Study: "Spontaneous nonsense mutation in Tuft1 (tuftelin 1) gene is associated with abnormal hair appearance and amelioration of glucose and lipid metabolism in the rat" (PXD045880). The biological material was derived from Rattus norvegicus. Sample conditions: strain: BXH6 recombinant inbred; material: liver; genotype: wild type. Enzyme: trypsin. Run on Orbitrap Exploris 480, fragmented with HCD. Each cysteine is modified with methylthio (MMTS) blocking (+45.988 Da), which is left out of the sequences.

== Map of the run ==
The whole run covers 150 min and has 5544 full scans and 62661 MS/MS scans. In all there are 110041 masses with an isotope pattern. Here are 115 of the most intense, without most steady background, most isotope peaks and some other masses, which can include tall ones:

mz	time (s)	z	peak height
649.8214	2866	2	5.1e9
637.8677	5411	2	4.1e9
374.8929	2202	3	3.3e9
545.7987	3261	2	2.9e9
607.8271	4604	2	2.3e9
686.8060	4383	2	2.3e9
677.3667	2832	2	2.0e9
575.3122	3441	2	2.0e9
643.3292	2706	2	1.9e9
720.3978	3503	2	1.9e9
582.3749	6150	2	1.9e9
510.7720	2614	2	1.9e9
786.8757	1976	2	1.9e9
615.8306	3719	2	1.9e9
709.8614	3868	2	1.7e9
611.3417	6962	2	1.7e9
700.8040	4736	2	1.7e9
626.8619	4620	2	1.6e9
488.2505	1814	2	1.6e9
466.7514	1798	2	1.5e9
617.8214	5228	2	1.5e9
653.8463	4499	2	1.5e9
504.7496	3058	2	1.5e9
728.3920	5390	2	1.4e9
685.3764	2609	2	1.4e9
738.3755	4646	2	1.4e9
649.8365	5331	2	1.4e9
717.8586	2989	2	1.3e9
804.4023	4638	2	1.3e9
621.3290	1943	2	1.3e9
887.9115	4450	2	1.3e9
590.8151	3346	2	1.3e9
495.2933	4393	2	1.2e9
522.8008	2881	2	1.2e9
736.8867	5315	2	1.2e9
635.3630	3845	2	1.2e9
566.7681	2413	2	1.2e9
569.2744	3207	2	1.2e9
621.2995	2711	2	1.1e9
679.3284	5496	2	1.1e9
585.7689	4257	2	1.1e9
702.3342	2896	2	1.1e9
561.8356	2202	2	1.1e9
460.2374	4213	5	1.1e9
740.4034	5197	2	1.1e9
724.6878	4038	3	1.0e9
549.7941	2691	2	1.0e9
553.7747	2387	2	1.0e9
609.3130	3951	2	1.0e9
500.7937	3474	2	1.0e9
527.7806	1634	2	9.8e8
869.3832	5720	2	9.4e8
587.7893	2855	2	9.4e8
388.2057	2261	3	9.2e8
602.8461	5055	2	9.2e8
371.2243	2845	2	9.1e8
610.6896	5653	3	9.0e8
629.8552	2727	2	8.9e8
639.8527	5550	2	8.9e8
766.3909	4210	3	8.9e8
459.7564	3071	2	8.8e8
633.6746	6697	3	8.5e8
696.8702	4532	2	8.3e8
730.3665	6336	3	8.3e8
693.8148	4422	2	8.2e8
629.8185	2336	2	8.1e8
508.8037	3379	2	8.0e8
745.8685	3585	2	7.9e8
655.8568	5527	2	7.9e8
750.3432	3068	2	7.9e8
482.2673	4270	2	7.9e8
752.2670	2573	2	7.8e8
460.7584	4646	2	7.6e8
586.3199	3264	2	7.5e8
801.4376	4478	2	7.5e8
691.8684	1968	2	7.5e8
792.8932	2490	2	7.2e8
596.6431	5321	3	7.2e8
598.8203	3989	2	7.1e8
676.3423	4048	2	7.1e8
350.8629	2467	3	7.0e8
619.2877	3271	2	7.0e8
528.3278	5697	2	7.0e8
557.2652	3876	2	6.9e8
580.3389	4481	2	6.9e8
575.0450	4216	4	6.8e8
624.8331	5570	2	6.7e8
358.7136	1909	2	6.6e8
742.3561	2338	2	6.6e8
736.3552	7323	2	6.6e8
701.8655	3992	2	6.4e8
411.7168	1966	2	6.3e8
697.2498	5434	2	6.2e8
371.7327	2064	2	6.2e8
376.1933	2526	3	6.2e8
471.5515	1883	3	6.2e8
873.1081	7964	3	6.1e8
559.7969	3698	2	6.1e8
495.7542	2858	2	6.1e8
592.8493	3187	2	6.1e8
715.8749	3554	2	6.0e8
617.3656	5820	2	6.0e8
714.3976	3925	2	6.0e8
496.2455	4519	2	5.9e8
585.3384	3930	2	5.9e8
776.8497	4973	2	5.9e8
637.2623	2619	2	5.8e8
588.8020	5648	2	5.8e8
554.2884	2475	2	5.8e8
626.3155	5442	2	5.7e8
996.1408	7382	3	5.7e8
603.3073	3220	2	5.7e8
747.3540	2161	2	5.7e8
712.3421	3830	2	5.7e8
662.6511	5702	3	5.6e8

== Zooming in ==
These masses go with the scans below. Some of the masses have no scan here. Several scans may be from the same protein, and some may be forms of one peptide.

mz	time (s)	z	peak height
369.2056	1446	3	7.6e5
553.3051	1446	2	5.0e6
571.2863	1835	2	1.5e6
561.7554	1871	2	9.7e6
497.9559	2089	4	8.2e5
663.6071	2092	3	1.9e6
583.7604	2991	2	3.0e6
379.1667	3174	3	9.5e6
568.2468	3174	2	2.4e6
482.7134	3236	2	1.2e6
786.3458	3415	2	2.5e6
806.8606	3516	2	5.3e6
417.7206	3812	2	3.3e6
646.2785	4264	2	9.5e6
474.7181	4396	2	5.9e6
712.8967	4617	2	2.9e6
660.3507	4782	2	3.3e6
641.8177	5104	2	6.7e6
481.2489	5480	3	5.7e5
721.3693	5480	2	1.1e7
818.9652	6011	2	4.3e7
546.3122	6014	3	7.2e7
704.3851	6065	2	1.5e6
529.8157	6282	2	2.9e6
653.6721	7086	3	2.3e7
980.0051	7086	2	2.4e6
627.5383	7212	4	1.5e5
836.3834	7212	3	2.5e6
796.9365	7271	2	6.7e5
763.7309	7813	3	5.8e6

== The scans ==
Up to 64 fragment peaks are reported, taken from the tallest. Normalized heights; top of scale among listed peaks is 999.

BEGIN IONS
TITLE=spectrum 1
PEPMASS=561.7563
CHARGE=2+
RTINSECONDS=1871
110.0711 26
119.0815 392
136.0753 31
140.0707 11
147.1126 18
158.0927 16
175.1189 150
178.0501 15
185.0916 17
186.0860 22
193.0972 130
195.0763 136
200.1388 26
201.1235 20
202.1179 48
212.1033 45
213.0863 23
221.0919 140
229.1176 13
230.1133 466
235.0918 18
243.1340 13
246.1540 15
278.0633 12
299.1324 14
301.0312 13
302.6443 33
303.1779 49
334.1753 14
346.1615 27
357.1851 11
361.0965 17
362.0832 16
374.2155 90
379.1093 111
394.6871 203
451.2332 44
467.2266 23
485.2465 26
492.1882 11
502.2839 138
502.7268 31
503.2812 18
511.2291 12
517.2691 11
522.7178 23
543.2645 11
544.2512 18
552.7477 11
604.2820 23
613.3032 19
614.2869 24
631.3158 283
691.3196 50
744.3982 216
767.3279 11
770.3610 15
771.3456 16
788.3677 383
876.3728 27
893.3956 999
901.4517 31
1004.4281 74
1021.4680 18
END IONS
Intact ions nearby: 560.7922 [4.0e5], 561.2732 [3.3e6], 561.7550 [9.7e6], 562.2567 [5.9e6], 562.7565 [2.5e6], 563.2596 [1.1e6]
Assignments:
175.1189,y1+
303.1779,y2+
374.2155,y3+
631.3158,y5+
744.3982,y6+
893.3956,y7+
511.2291,y8++
230.1133,b2+
379.1093,b3+
492.1882,b4+
158.0927,y1-NH3+
357.1851,y3-NH3+
485.2465,y4-NH3+
613.3032,y5-H2O+
614.2869,y5-NH3+
876.3728,y7-NH3+
1004.4281,y8-NH3+
212.1033,b2-H2O+
213.0863,b2-NH3+
361.0965,b3-H2O+
362.0832,b3-NH3+
202.1179,a2+
552.7477,prec-H2O++
243.1340,LE internal
278.0633,QC internal
Candidate: TQCLEQAQR - high, 99%
From: Sterol O-acyltransferase 2 (Soat2, Q7TQM4)

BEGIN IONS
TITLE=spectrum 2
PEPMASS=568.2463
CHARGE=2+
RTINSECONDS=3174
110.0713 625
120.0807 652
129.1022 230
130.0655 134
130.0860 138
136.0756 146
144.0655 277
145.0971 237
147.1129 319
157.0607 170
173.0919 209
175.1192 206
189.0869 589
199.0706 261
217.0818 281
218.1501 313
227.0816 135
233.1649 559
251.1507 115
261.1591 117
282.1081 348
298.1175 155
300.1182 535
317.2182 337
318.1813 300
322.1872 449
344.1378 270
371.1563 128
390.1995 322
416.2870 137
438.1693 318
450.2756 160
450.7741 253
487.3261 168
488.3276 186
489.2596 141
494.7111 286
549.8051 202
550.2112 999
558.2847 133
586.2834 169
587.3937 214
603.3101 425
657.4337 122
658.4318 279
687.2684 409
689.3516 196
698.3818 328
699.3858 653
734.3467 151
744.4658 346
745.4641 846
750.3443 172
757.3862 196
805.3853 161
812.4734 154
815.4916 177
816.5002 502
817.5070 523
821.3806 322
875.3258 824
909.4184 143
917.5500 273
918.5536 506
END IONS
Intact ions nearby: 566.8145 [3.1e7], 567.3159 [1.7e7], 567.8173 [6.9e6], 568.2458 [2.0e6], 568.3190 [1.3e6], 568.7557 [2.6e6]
Assignments:
175.1192,y1+
550.2112,y4+
687.2684,y5+
344.1378,y5++
875.3258,y7+
438.1693,y7++
494.7111,y8++
261.1591,b2+
318.1813,b3+
586.2834,b5+
233.1649,a2+
558.2847,a5+
110.0713,Imm-H
120.0807,Imm-F
Candidate: FLGMHPCER - high, 99%
From: Coatomer subunit gamma-1 (Copg1, Q4AEF8)

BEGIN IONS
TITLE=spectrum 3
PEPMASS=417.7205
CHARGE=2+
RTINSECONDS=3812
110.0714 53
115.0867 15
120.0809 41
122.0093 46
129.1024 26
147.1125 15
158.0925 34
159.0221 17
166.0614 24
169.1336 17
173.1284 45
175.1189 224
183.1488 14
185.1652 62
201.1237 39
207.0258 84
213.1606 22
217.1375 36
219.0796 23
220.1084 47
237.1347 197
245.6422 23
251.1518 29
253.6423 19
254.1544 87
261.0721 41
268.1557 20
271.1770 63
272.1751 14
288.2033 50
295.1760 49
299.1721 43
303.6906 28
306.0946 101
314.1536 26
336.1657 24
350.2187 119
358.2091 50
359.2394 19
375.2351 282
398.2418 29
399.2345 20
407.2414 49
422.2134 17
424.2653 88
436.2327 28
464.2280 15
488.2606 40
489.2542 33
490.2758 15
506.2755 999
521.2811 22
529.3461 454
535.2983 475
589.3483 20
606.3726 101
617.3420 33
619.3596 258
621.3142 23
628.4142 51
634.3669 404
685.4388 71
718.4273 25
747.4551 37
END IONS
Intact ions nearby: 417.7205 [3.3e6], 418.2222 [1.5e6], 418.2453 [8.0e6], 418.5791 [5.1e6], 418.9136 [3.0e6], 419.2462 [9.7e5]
Assignments:
175.1189,y1+
288.2033,y2+
359.2394,y3+
529.3461,y5+
628.4142,y6+
685.4388,y7+
207.0258,b2+
306.0946,b3+
158.0925,y1-NH3+
271.1770,y2-NH3+
399.2345,y4-NH3+
122.0093,a1+
Candidate: CGVLGALR - high, 99%
From: Protein THEM6 (Them6, Q5XIE1)
Likely also present: VHIGQVIMSIR (3+), giving b2+ 237.1347, b3+ 350.2187, y3+ 375.2351, b4+ 407.2414, y4+ 506.2755, b5+ 535.2983, y5+ 619.3596, b6+ 634.3669, y6+ 718.4273, b7+ 747.4551

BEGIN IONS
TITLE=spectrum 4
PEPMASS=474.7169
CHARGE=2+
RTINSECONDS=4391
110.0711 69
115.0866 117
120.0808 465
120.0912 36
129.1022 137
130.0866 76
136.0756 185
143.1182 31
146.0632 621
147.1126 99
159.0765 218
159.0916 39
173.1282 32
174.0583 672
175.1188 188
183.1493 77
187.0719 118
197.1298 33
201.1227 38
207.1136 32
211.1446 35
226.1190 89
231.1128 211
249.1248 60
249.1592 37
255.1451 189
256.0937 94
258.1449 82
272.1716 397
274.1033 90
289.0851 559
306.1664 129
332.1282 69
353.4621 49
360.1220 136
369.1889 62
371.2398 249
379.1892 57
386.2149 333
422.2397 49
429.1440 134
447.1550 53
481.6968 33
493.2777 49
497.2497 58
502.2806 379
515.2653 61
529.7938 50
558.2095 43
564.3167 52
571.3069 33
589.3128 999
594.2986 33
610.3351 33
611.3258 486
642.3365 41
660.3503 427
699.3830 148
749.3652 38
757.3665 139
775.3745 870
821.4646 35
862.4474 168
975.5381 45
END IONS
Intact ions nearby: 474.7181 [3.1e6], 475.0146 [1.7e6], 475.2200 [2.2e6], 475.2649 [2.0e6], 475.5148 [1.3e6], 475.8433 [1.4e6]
Assignments:
175.1188,y1+
272.1716,y2+
371.2398,y3+
502.2806,y4+
589.3128,y5+
660.3503,y6+
775.3745,y7+
174.0583,b1+
289.0851,b2+
360.1220,b3+
447.1550,b4+
255.1451,y2-NH3+
571.3069,y5-H2O+
642.3365,y6-H2O+
757.3665,y7-H2O+
379.1892,y7-H2O++
429.1440,b4-H2O+
146.0632,a1+
332.1282,a3+
159.0765,AS internal
187.0719,DA internal
197.1298,VP internal
256.0937,DAS-H2O internal
274.1033,DAS internal
Candidate: [Acetyl]-MDASMVPR - high, 99%
From: Aspartate dehydrogenase domain-containing protein (Aspdh, Q5I0J9)

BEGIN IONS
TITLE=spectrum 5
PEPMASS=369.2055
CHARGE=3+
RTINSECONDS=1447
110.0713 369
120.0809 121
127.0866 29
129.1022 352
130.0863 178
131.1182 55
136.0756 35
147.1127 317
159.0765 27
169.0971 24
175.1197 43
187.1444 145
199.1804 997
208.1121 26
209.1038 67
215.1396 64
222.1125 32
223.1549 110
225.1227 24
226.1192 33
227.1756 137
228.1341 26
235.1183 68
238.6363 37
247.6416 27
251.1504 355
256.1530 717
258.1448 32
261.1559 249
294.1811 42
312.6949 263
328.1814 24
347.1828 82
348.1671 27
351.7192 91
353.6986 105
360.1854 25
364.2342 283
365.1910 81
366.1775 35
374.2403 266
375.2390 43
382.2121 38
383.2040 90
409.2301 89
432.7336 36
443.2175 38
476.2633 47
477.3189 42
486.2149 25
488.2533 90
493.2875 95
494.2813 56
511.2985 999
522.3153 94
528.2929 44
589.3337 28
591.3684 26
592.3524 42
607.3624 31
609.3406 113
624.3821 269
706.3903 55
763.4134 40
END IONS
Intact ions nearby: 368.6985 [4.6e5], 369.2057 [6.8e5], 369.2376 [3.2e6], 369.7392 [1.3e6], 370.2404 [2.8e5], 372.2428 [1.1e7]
Assignments:
147.1127,y1+
609.3406,y5+
706.3903,y6+
353.6986,y6++
763.4134,y7+
382.2121,y7++
432.7336,y8++
129.1022,y1-H2O+
130.0863,y1-NH3+
258.1448,y2-H2O+
247.6416,y4-H2O++
488.2533,y9-NH3++
225.1227,b2-NH3+
110.0713,Imm-H
Candidate: IQTGPPHVEK - high, 99%
From: 5-oxoprolinase (Oplah, P97608)

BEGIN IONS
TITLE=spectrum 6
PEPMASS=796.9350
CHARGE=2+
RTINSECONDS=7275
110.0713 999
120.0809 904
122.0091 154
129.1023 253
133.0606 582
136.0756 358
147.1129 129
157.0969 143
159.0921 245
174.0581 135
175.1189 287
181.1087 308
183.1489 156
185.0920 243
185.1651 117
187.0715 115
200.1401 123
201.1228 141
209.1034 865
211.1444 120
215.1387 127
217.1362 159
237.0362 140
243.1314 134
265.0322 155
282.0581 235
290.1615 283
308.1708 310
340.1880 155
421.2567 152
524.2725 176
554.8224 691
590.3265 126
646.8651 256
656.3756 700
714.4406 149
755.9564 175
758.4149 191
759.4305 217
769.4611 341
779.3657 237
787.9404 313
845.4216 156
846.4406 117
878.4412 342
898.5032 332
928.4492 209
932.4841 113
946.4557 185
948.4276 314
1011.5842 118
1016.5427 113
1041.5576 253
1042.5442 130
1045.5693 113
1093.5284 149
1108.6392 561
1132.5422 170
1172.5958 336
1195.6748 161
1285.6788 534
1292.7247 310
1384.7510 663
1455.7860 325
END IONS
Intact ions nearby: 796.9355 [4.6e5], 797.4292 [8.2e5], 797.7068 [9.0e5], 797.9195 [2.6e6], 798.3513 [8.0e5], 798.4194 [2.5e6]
Assignments:
175.1189,y1+
1041.5576,y8+
1172.5958,y9+
1285.6788,y10+
1384.7510,y11+
1455.7860,y12+
209.1034,b2+
308.1708,b3+
421.2567,b4+
290.1615,b3-H2O+
181.1087,a2+
110.0713,Imm-H
120.0809,Imm-F
Candidate: HAVLMNFLFTMLR - fairly high, 90%
From: Coatomer subunit gamma-1 (Copg1, Q4AEF8)

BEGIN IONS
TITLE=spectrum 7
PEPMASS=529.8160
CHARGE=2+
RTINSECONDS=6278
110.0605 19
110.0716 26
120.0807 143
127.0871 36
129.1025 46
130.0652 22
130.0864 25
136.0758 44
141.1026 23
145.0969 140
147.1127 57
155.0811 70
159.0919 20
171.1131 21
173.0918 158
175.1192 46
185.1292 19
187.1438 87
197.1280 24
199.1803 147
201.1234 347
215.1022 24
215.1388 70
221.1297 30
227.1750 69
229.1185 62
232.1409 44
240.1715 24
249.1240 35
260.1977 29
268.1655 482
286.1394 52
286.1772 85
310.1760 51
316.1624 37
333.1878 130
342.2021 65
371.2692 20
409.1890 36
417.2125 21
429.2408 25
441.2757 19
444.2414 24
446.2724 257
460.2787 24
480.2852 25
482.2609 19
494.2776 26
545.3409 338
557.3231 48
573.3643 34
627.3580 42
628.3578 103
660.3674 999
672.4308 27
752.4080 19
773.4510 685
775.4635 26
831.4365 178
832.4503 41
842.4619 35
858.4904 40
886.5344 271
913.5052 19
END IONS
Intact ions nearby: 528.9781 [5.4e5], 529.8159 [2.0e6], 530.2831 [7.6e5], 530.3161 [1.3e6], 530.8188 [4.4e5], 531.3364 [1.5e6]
Assignments:
175.1192,y1+
232.1409,y2+
333.1878,y3+
446.2724,y4+
545.3409,y5+
660.3674,y6+
773.4510,y7+
886.5344,y8+
173.0918,b2+
286.1772,b3+
316.1624,y3-NH3+
155.0811,b2-H2O+
268.1655,b3-H2O+
145.0969,a2+
187.1438,TL-CO internal
197.1280,TL-H2O internal
199.1803,LL-CO internal
201.1234,LD-CO internal
215.1022,DV internal
215.1388,TL internal
227.1750,LL internal
229.1185,LD internal
342.2021,LLD internal
Candidate: ATLLDVITGR - high, 99%
From: ATP-binding cassette sub-family G member 8 (Abcg8, P58428)

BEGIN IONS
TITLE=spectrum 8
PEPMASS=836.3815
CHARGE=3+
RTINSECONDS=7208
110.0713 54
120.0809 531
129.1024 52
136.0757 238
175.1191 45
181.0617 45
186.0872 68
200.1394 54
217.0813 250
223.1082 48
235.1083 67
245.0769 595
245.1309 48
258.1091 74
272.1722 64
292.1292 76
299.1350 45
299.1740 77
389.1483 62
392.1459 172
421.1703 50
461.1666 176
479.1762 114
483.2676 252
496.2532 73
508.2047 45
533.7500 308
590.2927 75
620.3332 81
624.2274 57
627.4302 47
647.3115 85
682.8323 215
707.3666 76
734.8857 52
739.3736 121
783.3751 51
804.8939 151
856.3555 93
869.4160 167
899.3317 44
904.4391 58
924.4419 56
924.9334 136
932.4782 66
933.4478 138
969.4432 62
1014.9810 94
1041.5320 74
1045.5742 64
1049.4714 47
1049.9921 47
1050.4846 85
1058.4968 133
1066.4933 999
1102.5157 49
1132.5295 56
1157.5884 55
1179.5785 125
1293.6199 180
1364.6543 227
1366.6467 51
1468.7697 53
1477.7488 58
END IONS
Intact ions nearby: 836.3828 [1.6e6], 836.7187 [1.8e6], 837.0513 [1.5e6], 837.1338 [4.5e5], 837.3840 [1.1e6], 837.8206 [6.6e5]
Assignments:
175.1191,y1+
272.1722,y2+
483.2676,y4+
620.3332,y5+
856.3555,y7+
969.4432,y8+
1066.4933,y9+
533.7500,y9++
1179.5785,y10+
590.2927,y10++
1293.6199,y11+
647.3115,y11++
1364.6543,y12+
682.8323,y12++
1477.7488,y13+
739.3736,y13++
804.8939,y14++
869.4160,y15++
933.4478,y16++
1014.9810,y17++
1058.4968,y18++
245.0769,b2+
392.1459,b3+
479.1762,b4+
1049.4714,y9-NH3+
924.4419,y16-H2O++
924.9334,y16-NH3++
461.1666,b4-H2O+
624.2274,b5-H2O+
217.0813,a2+
186.0872,AN internal
235.1083,FS internal
245.1309,MI internal
258.1091,QE internal
292.1292,YQ internal
299.1740,IAN internal
389.1483,QEM internal
421.1703,YQE internal
508.2047,SYQE internal
110.0713,Imm-H
120.0809,Imm-F
136.0757,Imm-Y
Candidate: DEFSYQEMIANLPLCSHPNPR - high, 99%
From: Spermidine synthase (Srm, M0RCX8)

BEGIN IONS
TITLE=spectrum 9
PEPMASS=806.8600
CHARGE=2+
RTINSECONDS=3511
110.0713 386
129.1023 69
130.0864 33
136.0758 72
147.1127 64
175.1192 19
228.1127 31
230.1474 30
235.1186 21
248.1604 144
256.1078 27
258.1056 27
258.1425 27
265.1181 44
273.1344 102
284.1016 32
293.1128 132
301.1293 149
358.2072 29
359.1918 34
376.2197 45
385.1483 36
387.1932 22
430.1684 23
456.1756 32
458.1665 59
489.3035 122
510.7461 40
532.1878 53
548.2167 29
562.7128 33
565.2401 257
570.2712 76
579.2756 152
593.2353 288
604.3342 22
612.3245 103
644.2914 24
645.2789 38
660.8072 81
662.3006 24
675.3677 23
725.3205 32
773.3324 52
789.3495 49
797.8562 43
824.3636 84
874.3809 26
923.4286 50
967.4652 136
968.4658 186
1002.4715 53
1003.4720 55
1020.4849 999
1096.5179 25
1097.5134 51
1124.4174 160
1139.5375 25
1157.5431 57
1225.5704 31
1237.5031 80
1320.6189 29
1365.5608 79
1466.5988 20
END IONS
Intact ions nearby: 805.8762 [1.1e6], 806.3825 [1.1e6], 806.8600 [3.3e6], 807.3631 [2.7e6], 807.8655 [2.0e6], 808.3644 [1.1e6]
Assignments:
147.1127,y1+
248.1604,y2+
376.2197,y3+
489.3035,y4+
604.3342,y5+
675.3677,y6+
824.3636,y7+
923.4286,y8+
1020.4849,y9+
510.7461,y9++
1157.5431,y10+
579.2756,y10++
1320.6189,y11+
660.8072,y11++
293.1128,b2+
456.1756,b3+
593.2353,b4+
789.3495,b6+
1124.4174,b9+
562.7128,b9++
1237.5031,b10+
1365.5608,b11+
1466.5988,b12+
129.1023,y1-H2O+
130.0864,y1-NH3+
230.1474,y2-H2O+
358.2072,y3-H2O+
359.1918,y3-NH3+
1002.4715,y9-H2O+
1139.5375,y10-H2O+
570.2712,y10-H2O++
265.1181,a2+
565.2401,a4+
797.8562,prec-H2O++
235.1186,HP internal
273.1344,YH-CO internal
301.1293,YH internal
430.1684,EYH internal
532.1878,PVCAD internal
110.0713,Imm-H
136.0758,Imm-Y
1003.4720,y9-H2O+ M+1
Candidate: YEYHPVCADLQTK - high, 99%
From: Coiled-coil-helix-coiled-coil-helix domain containing 3 (Chchd3, A0A8I6AD55)

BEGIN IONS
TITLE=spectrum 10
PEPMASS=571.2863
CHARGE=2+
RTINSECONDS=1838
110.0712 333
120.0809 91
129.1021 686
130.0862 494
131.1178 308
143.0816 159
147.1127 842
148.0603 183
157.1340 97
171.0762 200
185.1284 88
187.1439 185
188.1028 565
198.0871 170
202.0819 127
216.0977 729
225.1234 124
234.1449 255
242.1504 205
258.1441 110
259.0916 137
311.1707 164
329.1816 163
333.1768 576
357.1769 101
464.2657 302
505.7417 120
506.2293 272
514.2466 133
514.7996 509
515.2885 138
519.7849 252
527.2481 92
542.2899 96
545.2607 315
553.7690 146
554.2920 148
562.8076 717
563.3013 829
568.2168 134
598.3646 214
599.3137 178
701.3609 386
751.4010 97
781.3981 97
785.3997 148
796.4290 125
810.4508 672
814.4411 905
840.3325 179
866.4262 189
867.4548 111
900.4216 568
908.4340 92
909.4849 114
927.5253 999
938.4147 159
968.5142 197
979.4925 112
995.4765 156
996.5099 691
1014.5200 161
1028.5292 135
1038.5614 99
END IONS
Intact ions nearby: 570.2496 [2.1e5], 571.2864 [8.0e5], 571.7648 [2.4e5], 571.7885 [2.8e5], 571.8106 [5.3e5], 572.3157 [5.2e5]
Assignments:
147.1127,y1+
234.1449,y2+
599.3137,y5+
785.3997,y6+
900.4216,y7+
242.1504,b2+
357.1769,b3+
908.4340,b7+
129.1021,y1-H2O+
130.0862,y1-NH3+
505.7417,y8-H2O++
506.2293,y8-NH3++
225.1234,b2-NH3+
329.1816,a3+
568.2168,DWHE internal
110.0712,Imm-H
Candidate: LQDWHEVSK - high, 99%
From: Tubulin-specific chaperone cofactor E-like protein (Tbcel, Q5PQJ7)

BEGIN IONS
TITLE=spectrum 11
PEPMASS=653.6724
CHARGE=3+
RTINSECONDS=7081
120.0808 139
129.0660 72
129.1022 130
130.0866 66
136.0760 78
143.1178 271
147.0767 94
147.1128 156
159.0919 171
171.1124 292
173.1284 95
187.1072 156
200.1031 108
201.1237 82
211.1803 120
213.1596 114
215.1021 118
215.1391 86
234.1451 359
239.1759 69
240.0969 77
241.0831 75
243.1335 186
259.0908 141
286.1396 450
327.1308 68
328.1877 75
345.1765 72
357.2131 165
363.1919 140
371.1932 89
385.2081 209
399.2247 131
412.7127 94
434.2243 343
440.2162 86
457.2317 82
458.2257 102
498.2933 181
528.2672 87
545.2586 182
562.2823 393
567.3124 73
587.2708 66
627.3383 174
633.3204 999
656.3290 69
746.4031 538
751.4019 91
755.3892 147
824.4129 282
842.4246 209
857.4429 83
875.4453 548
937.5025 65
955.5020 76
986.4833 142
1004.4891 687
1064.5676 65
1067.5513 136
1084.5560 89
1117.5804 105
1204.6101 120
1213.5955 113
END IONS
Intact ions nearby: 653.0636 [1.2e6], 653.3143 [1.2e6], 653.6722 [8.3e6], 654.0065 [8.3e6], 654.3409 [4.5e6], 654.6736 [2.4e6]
Assignments:
147.1128,y1+
234.1451,y2+
363.1919,y3+
434.2243,y4+
562.2823,y5+
633.3204,y6+
746.4031,y7+
875.4453,y8+
1004.4891,y9+
1117.5804,y10+
1204.6101,y11+
171.1124,b2+
286.1396,b3+
385.2081,b4+
498.2933,b5+
627.3383,b6+
755.3892,b7+
842.4246,b8+
955.5020,b9+
1084.5560,b10+
1213.5955,b11+
129.1022,y1-H2O+
130.0866,y1-NH3+
345.1765,y3-H2O+
545.2586,y5-NH3+
857.4429,y8-H2O+
986.4833,y9-H2O+
824.4129,b8-H2O+
937.5025,b9-H2O+
143.1178,a2+
357.2131,a4+
173.1284,SL-CO internal
187.1072,DV-CO internal
200.1031,AQ internal
201.1237,SL internal
213.1596,VL internal
215.1021,DV internal
215.1391,LE-CO internal
241.0831,EE-H2O internal
243.1335,LE internal
259.0908,EE internal
328.1877,DVL internal
371.1932,LEQ internal
399.2247,ADVL internal
457.2317,DVLE internal
458.2257,LEQS internal
Candidate: VADVLEQSLEELAQAESK - high, 99%
From: 2-aminomuconic semialdehyde dehydrogenase (Aldh8a1, D3ZXY4)

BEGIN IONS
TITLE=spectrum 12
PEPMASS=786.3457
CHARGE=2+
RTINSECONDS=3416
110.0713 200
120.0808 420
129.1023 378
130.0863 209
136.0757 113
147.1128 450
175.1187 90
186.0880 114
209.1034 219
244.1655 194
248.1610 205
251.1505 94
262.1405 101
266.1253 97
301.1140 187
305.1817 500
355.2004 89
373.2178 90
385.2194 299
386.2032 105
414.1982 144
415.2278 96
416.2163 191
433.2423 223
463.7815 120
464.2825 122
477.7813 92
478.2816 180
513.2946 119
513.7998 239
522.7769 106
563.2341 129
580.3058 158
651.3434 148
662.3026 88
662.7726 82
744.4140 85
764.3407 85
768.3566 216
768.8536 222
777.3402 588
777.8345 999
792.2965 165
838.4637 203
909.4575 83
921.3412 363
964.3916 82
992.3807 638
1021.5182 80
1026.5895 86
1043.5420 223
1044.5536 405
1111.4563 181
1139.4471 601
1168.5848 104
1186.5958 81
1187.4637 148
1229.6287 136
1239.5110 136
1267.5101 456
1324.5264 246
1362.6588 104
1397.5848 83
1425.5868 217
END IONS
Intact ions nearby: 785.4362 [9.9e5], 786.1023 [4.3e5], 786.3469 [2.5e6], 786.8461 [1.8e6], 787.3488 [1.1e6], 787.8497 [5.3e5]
Assignments:
147.1128,y1+
248.1610,y2+
305.1817,y3+
433.2423,y4+
580.3058,y5+
651.3434,y6+
1187.4637,y10+
385.2194,b3+
792.2965,b6+
921.3412,b7+
992.3807,b8+
1139.4471,b9+
1267.5101,b10+
1324.5264,b11+
662.7726,b11++
1425.5868,b12+
129.1023,y1-H2O+
130.0863,y1-NH3+
415.2278,y4-H2O+
416.2163,y4-NH3+
1397.5848,y12-H2O+
964.3916,a8+
1111.4563,a9+
1239.5110,a10+
777.3402,prec-H2O++
777.8345,prec-NH3++
186.0880,QG internal
120.0808,Imm-F
Candidate: RLDECEEAFQGTK - high, 99%
From: Amine oxidase (Q7TP38)

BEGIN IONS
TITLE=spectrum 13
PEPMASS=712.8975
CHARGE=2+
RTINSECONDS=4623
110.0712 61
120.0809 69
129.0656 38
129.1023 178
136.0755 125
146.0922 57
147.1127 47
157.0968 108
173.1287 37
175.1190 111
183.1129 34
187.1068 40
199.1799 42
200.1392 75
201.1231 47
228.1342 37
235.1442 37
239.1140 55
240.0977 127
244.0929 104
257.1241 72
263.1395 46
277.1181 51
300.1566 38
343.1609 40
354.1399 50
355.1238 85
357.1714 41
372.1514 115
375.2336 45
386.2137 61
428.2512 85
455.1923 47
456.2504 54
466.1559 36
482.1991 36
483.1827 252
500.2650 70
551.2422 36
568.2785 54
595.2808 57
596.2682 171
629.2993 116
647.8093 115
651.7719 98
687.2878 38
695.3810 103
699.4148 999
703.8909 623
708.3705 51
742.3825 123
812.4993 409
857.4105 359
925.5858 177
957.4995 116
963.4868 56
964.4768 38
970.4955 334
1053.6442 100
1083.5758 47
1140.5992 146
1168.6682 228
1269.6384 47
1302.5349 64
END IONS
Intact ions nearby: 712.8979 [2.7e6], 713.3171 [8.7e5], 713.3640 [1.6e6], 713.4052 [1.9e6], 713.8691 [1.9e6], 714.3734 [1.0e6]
Assignments:
175.1190,y1+
375.2336,y3+
699.4148,y6+
812.4993,y7+
925.5858,y8+
1053.6442,y9+
1168.6682,y10+
257.1241,b2+
372.1514,b3+
239.1140,b2-H2O+
240.0977,b2-NH3+
354.1399,b3-H2O+
355.1238,b3-NH3+
482.1991,b4-H2O+
483.1827,b4-NH3+
595.2808,b5-H2O+
596.2682,b5-NH3+
708.3705,b6-H2O+
703.8909,prec-H2O++
173.1287,TV-CO internal
183.1129,TV-H2O internal
200.1392,NL-CO internal
201.1231,TV internal
228.1342,NL internal
244.0929,QD internal
428.2512,NLTV internal
Candidate: QQDQLLPNLTVR - high, 99%
From: ATP-binding cassette sub-family G member 8 (Abcg8, P58428)
Likely also present: GVEGLIDIENPNR (2+), giving b2+ 157.0968, b4+ 343.1609, y3+ 386.2137, y5+ 629.2993, y6+ 742.3825, y7+ 857.4105, y8+ 970.4955, y9+ 1083.5758, y10+ 1140.5992, y11+ 1269.6384

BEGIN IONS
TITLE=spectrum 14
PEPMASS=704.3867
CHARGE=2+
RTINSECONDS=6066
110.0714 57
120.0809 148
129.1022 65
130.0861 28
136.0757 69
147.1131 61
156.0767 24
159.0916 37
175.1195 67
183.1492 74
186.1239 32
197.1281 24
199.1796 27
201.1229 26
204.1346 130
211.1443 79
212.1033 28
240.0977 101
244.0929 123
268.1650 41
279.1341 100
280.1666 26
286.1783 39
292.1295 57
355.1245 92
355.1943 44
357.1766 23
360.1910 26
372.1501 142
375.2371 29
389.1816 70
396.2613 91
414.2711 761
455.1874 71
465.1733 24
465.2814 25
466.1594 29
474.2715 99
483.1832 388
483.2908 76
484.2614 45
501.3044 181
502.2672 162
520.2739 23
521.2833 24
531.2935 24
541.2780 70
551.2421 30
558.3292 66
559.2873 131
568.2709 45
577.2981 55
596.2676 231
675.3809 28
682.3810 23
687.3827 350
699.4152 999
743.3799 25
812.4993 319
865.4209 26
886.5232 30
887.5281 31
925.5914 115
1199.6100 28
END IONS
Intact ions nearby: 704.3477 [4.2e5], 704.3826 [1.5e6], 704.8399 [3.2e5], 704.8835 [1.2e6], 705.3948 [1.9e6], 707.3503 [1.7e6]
Compared with scan 13, this peptide measures about 17.02 Da lighter. Shared peaks include scan 13's y1+, y3+, y6+, y7+ and y8+. Moved by the same mass: that scan's b2+ to 240.0977, b3+ to 355.1245.
Assignments:
175.1195,y1+
375.2371,y3+
699.4152,y6+
812.4993,y7+
925.5914,y8+
240.0977,b2+
355.1245,b3+
483.1832,b4+
596.2676,b5+
465.1733,b4-H2O+
466.1594,b4-NH3+
212.1033,a2+
455.1874,a4+
568.2709,a5+
357.1766,DQL internal
372.1501,QDQ internal
Candidate: [Gln->pyro-Glu]-QQDQLLPNLTVR - high, 99%
From: ATP-binding cassette sub-family G member 8 (Abcg8, P58428)

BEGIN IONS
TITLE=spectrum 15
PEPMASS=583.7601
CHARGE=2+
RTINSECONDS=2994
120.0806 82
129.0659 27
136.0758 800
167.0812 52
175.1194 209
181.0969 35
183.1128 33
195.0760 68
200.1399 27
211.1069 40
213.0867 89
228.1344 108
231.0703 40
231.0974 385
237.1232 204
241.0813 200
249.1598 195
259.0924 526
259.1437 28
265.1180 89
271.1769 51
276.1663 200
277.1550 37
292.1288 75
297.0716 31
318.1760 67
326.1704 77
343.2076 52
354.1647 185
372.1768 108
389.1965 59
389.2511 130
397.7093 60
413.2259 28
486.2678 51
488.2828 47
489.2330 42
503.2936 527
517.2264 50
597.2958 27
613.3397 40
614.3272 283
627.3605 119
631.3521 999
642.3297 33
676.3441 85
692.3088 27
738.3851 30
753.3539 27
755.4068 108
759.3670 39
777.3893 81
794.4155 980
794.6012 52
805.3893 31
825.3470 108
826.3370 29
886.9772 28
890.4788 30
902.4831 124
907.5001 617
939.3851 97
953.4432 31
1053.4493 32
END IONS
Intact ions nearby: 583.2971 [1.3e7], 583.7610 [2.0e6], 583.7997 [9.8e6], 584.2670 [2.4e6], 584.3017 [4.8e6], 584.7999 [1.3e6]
Assignments:
318.1760,y4+
488.2828,y6+
676.3441,y8+
825.3470,y9+
939.3851,y10+
228.1344,b2+
211.1069,b2-NH3+
200.1399,a2+
Candidate: LNNCGMGIGGGK - fairly high, 90%
From: Ran GTPase-activating protein 1 (Rangap1, A0A0G2K5R3)
Likely also present: EELYQNLTR (2+), giving y1+ 175.1194, b2+ 259.0924, y2+ 276.1663, b3+ 372.1768, y3+ 389.2511, y4+ 503.2936, y5+ 631.3521, y6+ 794.4155, y7+ 907.5001

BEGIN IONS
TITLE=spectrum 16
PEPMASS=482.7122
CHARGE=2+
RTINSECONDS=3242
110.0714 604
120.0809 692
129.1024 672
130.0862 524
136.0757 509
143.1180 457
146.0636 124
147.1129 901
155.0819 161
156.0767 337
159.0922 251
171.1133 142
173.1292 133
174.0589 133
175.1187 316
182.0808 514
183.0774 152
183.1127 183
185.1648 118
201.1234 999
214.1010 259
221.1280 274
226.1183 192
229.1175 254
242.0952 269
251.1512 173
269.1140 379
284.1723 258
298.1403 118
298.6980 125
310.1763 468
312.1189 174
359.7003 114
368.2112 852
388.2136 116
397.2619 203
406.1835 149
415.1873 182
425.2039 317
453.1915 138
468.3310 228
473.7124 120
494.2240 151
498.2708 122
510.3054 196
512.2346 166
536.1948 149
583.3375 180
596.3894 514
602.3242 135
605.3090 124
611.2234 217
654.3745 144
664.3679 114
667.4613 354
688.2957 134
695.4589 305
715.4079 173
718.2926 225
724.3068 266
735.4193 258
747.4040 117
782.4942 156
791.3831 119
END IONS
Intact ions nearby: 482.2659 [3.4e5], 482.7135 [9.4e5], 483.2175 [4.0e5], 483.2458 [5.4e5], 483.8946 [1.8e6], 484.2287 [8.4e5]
Against scan 4, this peptide measures about 15.99 Da heavier. Recurring here: that scan's b1+ and y1+. Moved by the same mass: that scan's y5+ to 605.3090, y7+ to 791.3831.
Assignments:
175.1187,y1+
605.3090,y5+
791.3831,y7+
174.0589,b1+
146.0636,a1+
473.7124,prec-H2O++
Candidate: [Acetyl]-MDASM[Oxidation]VPR - medium, 80%
From: Aspartate dehydrogenase domain-containing protein (Aspdh, Q5I0J9), if the peptide is right

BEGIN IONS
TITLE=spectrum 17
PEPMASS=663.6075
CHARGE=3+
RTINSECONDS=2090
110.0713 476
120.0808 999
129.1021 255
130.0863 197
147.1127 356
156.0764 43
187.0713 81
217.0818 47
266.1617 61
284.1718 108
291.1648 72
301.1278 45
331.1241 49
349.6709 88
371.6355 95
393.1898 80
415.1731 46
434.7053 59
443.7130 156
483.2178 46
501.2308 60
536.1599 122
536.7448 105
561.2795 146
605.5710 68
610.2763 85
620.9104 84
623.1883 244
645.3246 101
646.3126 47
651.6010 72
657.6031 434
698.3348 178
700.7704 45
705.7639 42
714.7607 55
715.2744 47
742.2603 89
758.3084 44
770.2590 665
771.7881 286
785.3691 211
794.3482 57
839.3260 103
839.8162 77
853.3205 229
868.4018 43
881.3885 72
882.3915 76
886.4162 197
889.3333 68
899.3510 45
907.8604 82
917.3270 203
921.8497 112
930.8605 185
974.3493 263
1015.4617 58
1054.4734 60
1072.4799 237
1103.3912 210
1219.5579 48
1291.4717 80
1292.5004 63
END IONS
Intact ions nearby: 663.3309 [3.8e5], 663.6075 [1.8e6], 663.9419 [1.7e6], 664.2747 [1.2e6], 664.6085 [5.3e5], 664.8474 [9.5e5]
Assignments:
147.1127,y1+
284.1718,y2+
561.2795,y4+
698.3348,y5+
349.6709,y5++
785.3691,y6+
393.1898,y6++
886.4162,y7+
443.7130,y7++
1015.4617,y8+
1072.4799,y9+
536.7448,y9++
1219.5579,y10+
610.2763,y10++
536.1599,b4+
623.1883,b5+
770.2590,b6+
917.3270,b7+
974.3493,b8+
1103.3912,b9+
1291.4717,b11+
714.7607,b12++
771.7881,b13++
853.3205,b14++
921.8497,b15++
129.1021,y1-H2O+
130.0863,y1-NH3+
266.1617,y2-H2O+
868.4018,y7-H2O+
434.7053,y7-H2O++
1054.4734,y9-H2O+
705.7639,b12-H2O++
742.2603,a6+
889.3333,a7+
657.6031,prec-H2O+++
187.0713,GE internal
301.1278,YH internal
415.1731,HNY internal
110.0713,Imm-H
120.0808,Imm-F
Candidate: CRDDSFFGETSHNYHK - high, 99%
From: Matrin-3 (Matr3, P43244)

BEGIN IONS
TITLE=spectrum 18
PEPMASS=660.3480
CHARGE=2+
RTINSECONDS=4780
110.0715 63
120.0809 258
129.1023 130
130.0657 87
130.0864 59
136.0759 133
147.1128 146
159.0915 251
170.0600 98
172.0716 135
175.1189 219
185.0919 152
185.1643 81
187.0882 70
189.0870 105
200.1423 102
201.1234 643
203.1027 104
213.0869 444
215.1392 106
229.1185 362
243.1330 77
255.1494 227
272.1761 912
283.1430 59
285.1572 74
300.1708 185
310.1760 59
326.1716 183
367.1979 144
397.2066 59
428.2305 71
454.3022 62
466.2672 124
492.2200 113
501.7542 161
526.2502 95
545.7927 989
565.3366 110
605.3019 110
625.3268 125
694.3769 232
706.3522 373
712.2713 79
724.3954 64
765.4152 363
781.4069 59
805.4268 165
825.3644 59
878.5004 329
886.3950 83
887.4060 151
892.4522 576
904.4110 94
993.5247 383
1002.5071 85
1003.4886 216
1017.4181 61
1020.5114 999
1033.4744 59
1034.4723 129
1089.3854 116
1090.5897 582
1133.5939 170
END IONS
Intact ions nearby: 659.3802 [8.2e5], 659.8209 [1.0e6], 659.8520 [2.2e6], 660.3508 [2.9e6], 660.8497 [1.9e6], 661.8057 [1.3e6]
Assignments:
147.1128,y1+
310.1760,y2+
367.1979,y3+
466.2672,y4+
565.3366,y5+
694.3769,y6+
765.4152,y7+
878.5004,y8+
993.5247,y9+
545.7927,y10++
229.1185,b2+
326.1716,b3+
129.1023,y1-H2O+
130.0864,y1-NH3+
201.1234,a2+
397.2066,PDLA internal
526.2502,PDLAE internal
136.0759,Imm-Y
Candidate: VEPDLAEVVGYK with an M+1 precursor - fairly high, 90%
From: Acyl-coenzyme A diphosphatase NUDT19 (Nudt19, Q6AYD9)

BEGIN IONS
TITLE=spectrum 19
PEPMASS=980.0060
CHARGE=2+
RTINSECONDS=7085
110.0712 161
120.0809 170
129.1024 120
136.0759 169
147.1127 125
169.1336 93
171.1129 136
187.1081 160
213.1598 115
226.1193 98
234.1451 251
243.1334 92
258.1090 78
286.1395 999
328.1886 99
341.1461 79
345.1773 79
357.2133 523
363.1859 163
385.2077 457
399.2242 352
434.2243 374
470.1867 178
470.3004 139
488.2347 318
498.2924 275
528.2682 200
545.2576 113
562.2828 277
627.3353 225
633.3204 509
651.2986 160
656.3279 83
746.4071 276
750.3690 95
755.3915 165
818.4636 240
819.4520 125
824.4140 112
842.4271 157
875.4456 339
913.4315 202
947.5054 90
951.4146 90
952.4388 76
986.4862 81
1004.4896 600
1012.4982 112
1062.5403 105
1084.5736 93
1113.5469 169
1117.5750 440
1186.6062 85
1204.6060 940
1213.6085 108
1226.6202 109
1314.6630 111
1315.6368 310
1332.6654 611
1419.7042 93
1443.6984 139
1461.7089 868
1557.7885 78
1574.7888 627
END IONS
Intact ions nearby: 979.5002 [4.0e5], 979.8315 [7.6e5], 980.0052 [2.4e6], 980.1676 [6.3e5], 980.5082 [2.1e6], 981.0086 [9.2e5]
The same neutral mass as scan 11, in a different charge state and at about the same time. Shared peaks include scan 11's y4+, y5+, y6+, y7+, y8+, y9+, y10+ and y11+.
Assignments:
147.1127,y1+
234.1451,y2+
363.1859,y3+
434.2243,y4+
562.2828,y5+
633.3204,y6+
746.4071,y7+
875.4456,y8+
1004.4896,y9+
1117.5750,y10+
1204.6060,y11+
1332.6654,y12+
1461.7089,y13+
1574.7888,y14+
171.1129,b2+
286.1395,b3+
385.2077,b4+
498.2924,b5+
627.3353,b6+
755.3915,b7+
842.4271,b8+
129.1024,y1-H2O+
345.1773,y3-H2O+
545.2576,y5-NH3+
986.4862,y9-H2O+
1186.6062,y11-H2O+
1314.6630,y12-H2O+
1315.6368,y12-NH3+
1443.6984,y13-H2O+
824.4140,b8-H2O+
357.2133,a4+
470.3004,a5+
213.1598,VL internal
243.1334,LE internal
258.1090,EQ internal
328.1886,DVL internal
399.2242,ADVL internal
Candidate: VADVLEQSLEELAQAESK - high, 99%
From: 2-aminomuconic semialdehyde dehydrogenase (Aldh8a1, D3ZXY4)

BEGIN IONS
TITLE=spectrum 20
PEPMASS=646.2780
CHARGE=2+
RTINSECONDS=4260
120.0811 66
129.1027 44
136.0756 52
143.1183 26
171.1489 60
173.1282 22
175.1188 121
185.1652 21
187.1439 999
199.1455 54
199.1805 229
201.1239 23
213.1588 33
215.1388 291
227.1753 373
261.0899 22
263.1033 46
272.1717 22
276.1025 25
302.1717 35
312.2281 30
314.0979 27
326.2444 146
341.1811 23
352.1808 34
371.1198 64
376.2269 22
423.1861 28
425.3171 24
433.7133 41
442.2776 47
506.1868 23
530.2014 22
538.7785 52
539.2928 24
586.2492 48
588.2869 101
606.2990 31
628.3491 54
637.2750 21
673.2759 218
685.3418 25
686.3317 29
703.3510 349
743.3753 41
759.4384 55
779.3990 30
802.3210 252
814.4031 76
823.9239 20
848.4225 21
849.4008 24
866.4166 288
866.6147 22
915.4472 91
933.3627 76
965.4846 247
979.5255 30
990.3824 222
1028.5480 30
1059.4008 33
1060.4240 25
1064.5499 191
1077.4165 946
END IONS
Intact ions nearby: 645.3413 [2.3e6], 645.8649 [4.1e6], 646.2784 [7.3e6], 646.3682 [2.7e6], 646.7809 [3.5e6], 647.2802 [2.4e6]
Assignments:
175.1188,y1+
423.1861,y3+
586.2492,y4+
673.2759,y5+
802.3210,y6+
933.3627,y7+
990.3824,y8+
1077.4165,y9+
215.1388,b2+
302.1717,b3+
1059.4008,y9-H2O+
530.2014,y9-H2O++
341.1811,b4-H2O+
187.1439,a2+
637.2750,prec-H2O++
173.1282,LS-CO internal
201.1239,LS internal
261.0899,ME internal
276.1025,SGM internal
136.0756,Imm-Y
Candidate: TLSGMESYCVR - high, 99%
From: T-complex protein 1 subunit delta (Cct4, Q7TPB1)

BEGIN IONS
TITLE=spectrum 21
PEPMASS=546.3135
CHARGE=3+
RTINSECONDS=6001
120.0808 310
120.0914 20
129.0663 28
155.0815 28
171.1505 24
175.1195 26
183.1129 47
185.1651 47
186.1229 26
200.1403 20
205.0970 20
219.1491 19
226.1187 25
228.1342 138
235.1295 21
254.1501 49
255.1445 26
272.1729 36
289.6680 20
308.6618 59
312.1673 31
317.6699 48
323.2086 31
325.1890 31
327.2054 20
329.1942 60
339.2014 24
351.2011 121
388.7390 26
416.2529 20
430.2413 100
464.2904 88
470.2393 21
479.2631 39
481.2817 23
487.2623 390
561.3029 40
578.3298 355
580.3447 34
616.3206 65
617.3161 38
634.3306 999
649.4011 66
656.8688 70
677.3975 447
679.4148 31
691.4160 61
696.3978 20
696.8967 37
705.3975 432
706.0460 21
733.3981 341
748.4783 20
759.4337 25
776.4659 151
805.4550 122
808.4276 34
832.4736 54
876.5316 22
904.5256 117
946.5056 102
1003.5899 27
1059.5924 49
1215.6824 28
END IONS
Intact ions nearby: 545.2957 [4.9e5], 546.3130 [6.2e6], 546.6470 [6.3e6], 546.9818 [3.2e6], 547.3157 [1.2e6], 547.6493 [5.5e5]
Assignments:
175.1195,y1+
272.1729,y2+
329.1942,y3+
430.2413,y4+
487.2623,y5+
634.3306,y6+
317.6699,y6++
733.3981,y7+
832.4736,y8+
946.5056,y9+
1059.5924,y10+
1215.6824,y12+
656.8688,y13++
705.3975,y14++
129.0663,b2+
228.1342,b3+
325.1890,b4+
479.2631,b6+
578.3298,b7+
691.4160,b8+
805.4550,b9+
904.5256,b10+
1003.5899,b11+
255.1445,y2-NH3+
312.1673,y3-NH3+
470.2393,y5-NH3+
235.1295,y5-H2O++
616.3206,y6-H2O+
308.6618,y6-H2O++
696.3978,y14-H2O++
696.8967,y14-NH3++
200.1403,a3+
876.5316,a10+
155.0815,PG internal
205.0970,FG internal
254.1501,GVP internal
327.2054,VIN internal
351.2011,GVPP internal
464.2904,PPGVI internal
580.3447,PGVINV internal
120.0808,Imm-F
Candidate: AGVPPGVINVVFGTGPR - high, 99%
From: 2-aminomuconic semialdehyde dehydrogenase (Aldh8a1, D3ZXY4)

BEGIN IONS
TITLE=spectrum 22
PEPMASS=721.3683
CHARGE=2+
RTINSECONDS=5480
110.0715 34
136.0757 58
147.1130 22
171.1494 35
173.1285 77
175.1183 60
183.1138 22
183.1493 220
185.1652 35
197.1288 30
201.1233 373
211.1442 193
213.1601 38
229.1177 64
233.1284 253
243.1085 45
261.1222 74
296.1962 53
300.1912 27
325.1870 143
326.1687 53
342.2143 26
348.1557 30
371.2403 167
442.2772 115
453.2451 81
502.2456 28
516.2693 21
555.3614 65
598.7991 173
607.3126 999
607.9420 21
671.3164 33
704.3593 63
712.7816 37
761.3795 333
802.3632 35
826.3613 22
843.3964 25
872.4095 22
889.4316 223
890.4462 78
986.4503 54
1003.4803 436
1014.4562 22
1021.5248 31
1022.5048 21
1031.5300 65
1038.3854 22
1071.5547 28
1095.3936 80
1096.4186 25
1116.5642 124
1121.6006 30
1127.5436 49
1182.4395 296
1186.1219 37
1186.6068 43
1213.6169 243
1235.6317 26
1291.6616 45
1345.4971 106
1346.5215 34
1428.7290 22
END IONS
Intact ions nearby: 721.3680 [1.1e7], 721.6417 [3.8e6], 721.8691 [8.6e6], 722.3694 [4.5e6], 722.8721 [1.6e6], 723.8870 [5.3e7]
Assignments:
175.1183,y1+
371.2403,y3+
442.2772,y4+
555.3614,y5+
704.3593,y6+
761.3795,y7+
889.4316,y8+
1003.4803,y9+
502.2456,y9++
1116.5642,y10+
1213.6169,y11+
607.3126,y11++
229.1177,b2+
326.1687,b3+
872.4095,y8-NH3+
986.4503,y9-NH3+
598.7991,y11-NH3++
201.1233,a2+
183.1493,IP-CO internal
197.1288,PV internal
211.1442,IP internal
243.1085,NQ internal
325.1870,PLN internal
453.2451,PLNQ internal
Candidate: DIPLNQGCLAPVR - high, 99%
From: 5-oxoprolinase (Oplah, P97608)

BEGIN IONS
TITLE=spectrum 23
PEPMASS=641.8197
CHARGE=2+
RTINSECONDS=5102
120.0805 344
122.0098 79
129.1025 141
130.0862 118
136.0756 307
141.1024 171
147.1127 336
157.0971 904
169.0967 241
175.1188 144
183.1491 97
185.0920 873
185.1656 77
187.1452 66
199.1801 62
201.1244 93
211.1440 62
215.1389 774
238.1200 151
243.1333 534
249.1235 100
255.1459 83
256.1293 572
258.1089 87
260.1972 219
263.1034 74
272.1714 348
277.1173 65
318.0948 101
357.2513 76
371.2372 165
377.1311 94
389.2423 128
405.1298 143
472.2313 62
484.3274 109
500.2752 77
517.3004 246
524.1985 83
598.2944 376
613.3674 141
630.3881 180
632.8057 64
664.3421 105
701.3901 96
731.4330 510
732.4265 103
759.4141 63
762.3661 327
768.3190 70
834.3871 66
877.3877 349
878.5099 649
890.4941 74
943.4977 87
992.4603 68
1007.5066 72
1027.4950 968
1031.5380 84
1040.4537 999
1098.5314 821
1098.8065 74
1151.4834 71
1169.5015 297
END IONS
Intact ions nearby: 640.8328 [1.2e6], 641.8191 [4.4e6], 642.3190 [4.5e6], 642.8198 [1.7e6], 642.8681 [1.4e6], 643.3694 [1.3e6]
Assignments:
147.1127,y1+
260.1972,y2+
389.2423,y3+
517.3004,y4+
630.3881,y5+
731.4330,y6+
878.5099,y7+
1027.4950,y8+
1098.5314,y9+
598.2944,y10++
185.0920,b2+
256.1293,b3+
405.1298,b4+
129.1025,y1-H2O+
130.0862,y1-NH3+
500.2752,y4-NH3+
613.3674,y5-NH3+
238.1200,b3-H2O+
157.0971,a2+
377.1311,a4+
632.8057,prec-H2O++
141.1024,PA-CO internal
169.0967,PA internal
187.1452,TL-CO internal
215.1389,TL internal
243.1333,EL internal
249.1235,FT internal
258.1089,QE internal
318.0948,PAC internal
120.0805,Imm-F
Candidate: SPACFTLQELK - fairly high, 90%
From: Ran GTPase-activating protein 1 (Rangap1, A0A0G2K5R3)

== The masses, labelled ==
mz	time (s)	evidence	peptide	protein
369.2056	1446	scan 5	IQTGPPHVEK	Oplah
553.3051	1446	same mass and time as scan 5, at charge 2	IQTGPPHVEK	Oplah
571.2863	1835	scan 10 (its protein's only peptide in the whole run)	LQDWHEVSK	Tbcel (rests on one peptide)
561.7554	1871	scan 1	TQCLEQAQR	Soat2
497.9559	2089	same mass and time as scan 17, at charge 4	CRDDSFFGETSHNYHK	Matr3
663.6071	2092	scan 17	CRDDSFFGETSHNYHK	Matr3
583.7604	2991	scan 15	LNNCGMGIGGGK	Rangap1
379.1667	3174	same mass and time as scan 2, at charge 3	FLGMHPCER	Copg1
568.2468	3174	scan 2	FLGMHPCER	Copg1
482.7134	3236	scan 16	[Acetyl]-MDASM[Oxidation]VPR (uncertain)	Aspdh, if the peptide is right
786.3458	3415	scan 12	RLDECEEAFQGTK	Amine oxidase (Q7TP38)
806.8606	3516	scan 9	YEYHPVCADLQTK	Chchd3
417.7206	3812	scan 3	CGVLGALR	Them6
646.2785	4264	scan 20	TLSGMESYCVR	Cct4
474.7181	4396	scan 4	[Acetyl]-MDASMVPR	Aspdh
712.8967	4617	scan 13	QQDQLLPNLTVR	Abcg8
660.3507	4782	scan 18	VEPDLAEVVGYK with an M+1 precursor	Nudt19
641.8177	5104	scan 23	SPACFTLQELK	Rangap1
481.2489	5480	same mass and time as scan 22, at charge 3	DIPLNQGCLAPVR	Oplah
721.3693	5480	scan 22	DIPLNQGCLAPVR	Oplah
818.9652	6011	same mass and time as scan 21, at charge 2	AGVPPGVINVVFGTGPR	Aldh8a1
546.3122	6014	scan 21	AGVPPGVINVVFGTGPR	Aldh8a1
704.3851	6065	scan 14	[Gln->pyro-Glu]-QQDQLLPNLTVR	Abcg8
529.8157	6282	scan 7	ATLLDVITGR	Abcg8
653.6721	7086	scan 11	VADVLEQSLEELAQAESK	Aldh8a1
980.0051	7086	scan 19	VADVLEQSLEELAQAESK	Aldh8a1
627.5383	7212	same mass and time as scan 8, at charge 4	DEFSYQEMIANLPLCSHPNPR	Srm
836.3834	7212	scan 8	DEFSYQEMIANLPLCSHPNPR	Srm
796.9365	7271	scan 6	HAVLMNFLFTMLR	Copg1
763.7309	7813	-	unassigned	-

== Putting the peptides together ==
- Scans 2 and 6: 2 peptides of Coatomer subunit gamma-1 (Copg1, Q4AEF8). These scans cover residues 394-406 and 807-815 of its 874 residues.
- Scans 5 and 22: 2 peptides of 5-oxoprolinase (Oplah, P97608). These scans cover residues 652-661 and 1046-1058 of its 1288 residues.
- Scans 7, 13 and 14: 2 peptides of ATP-binding cassette sub-family G member 8 (Abcg8, P58428). These scans cover residues 134-143 and 175-186 of its 694 residues.
- Scans 11, 19 and 21: 2 peptides of 2-aminomuconic semialdehyde dehydrogenase (Aldh8a1, D3ZXY4). These scans cover residues 76-93 and 197-213 of its 487 residues.
- Scans 15 and 23: 2 peptides of Ran GTPase-activating protein 1 (Rangap1, A0A0G2K5R3). These scans cover residues 186-208 of its 634 residues.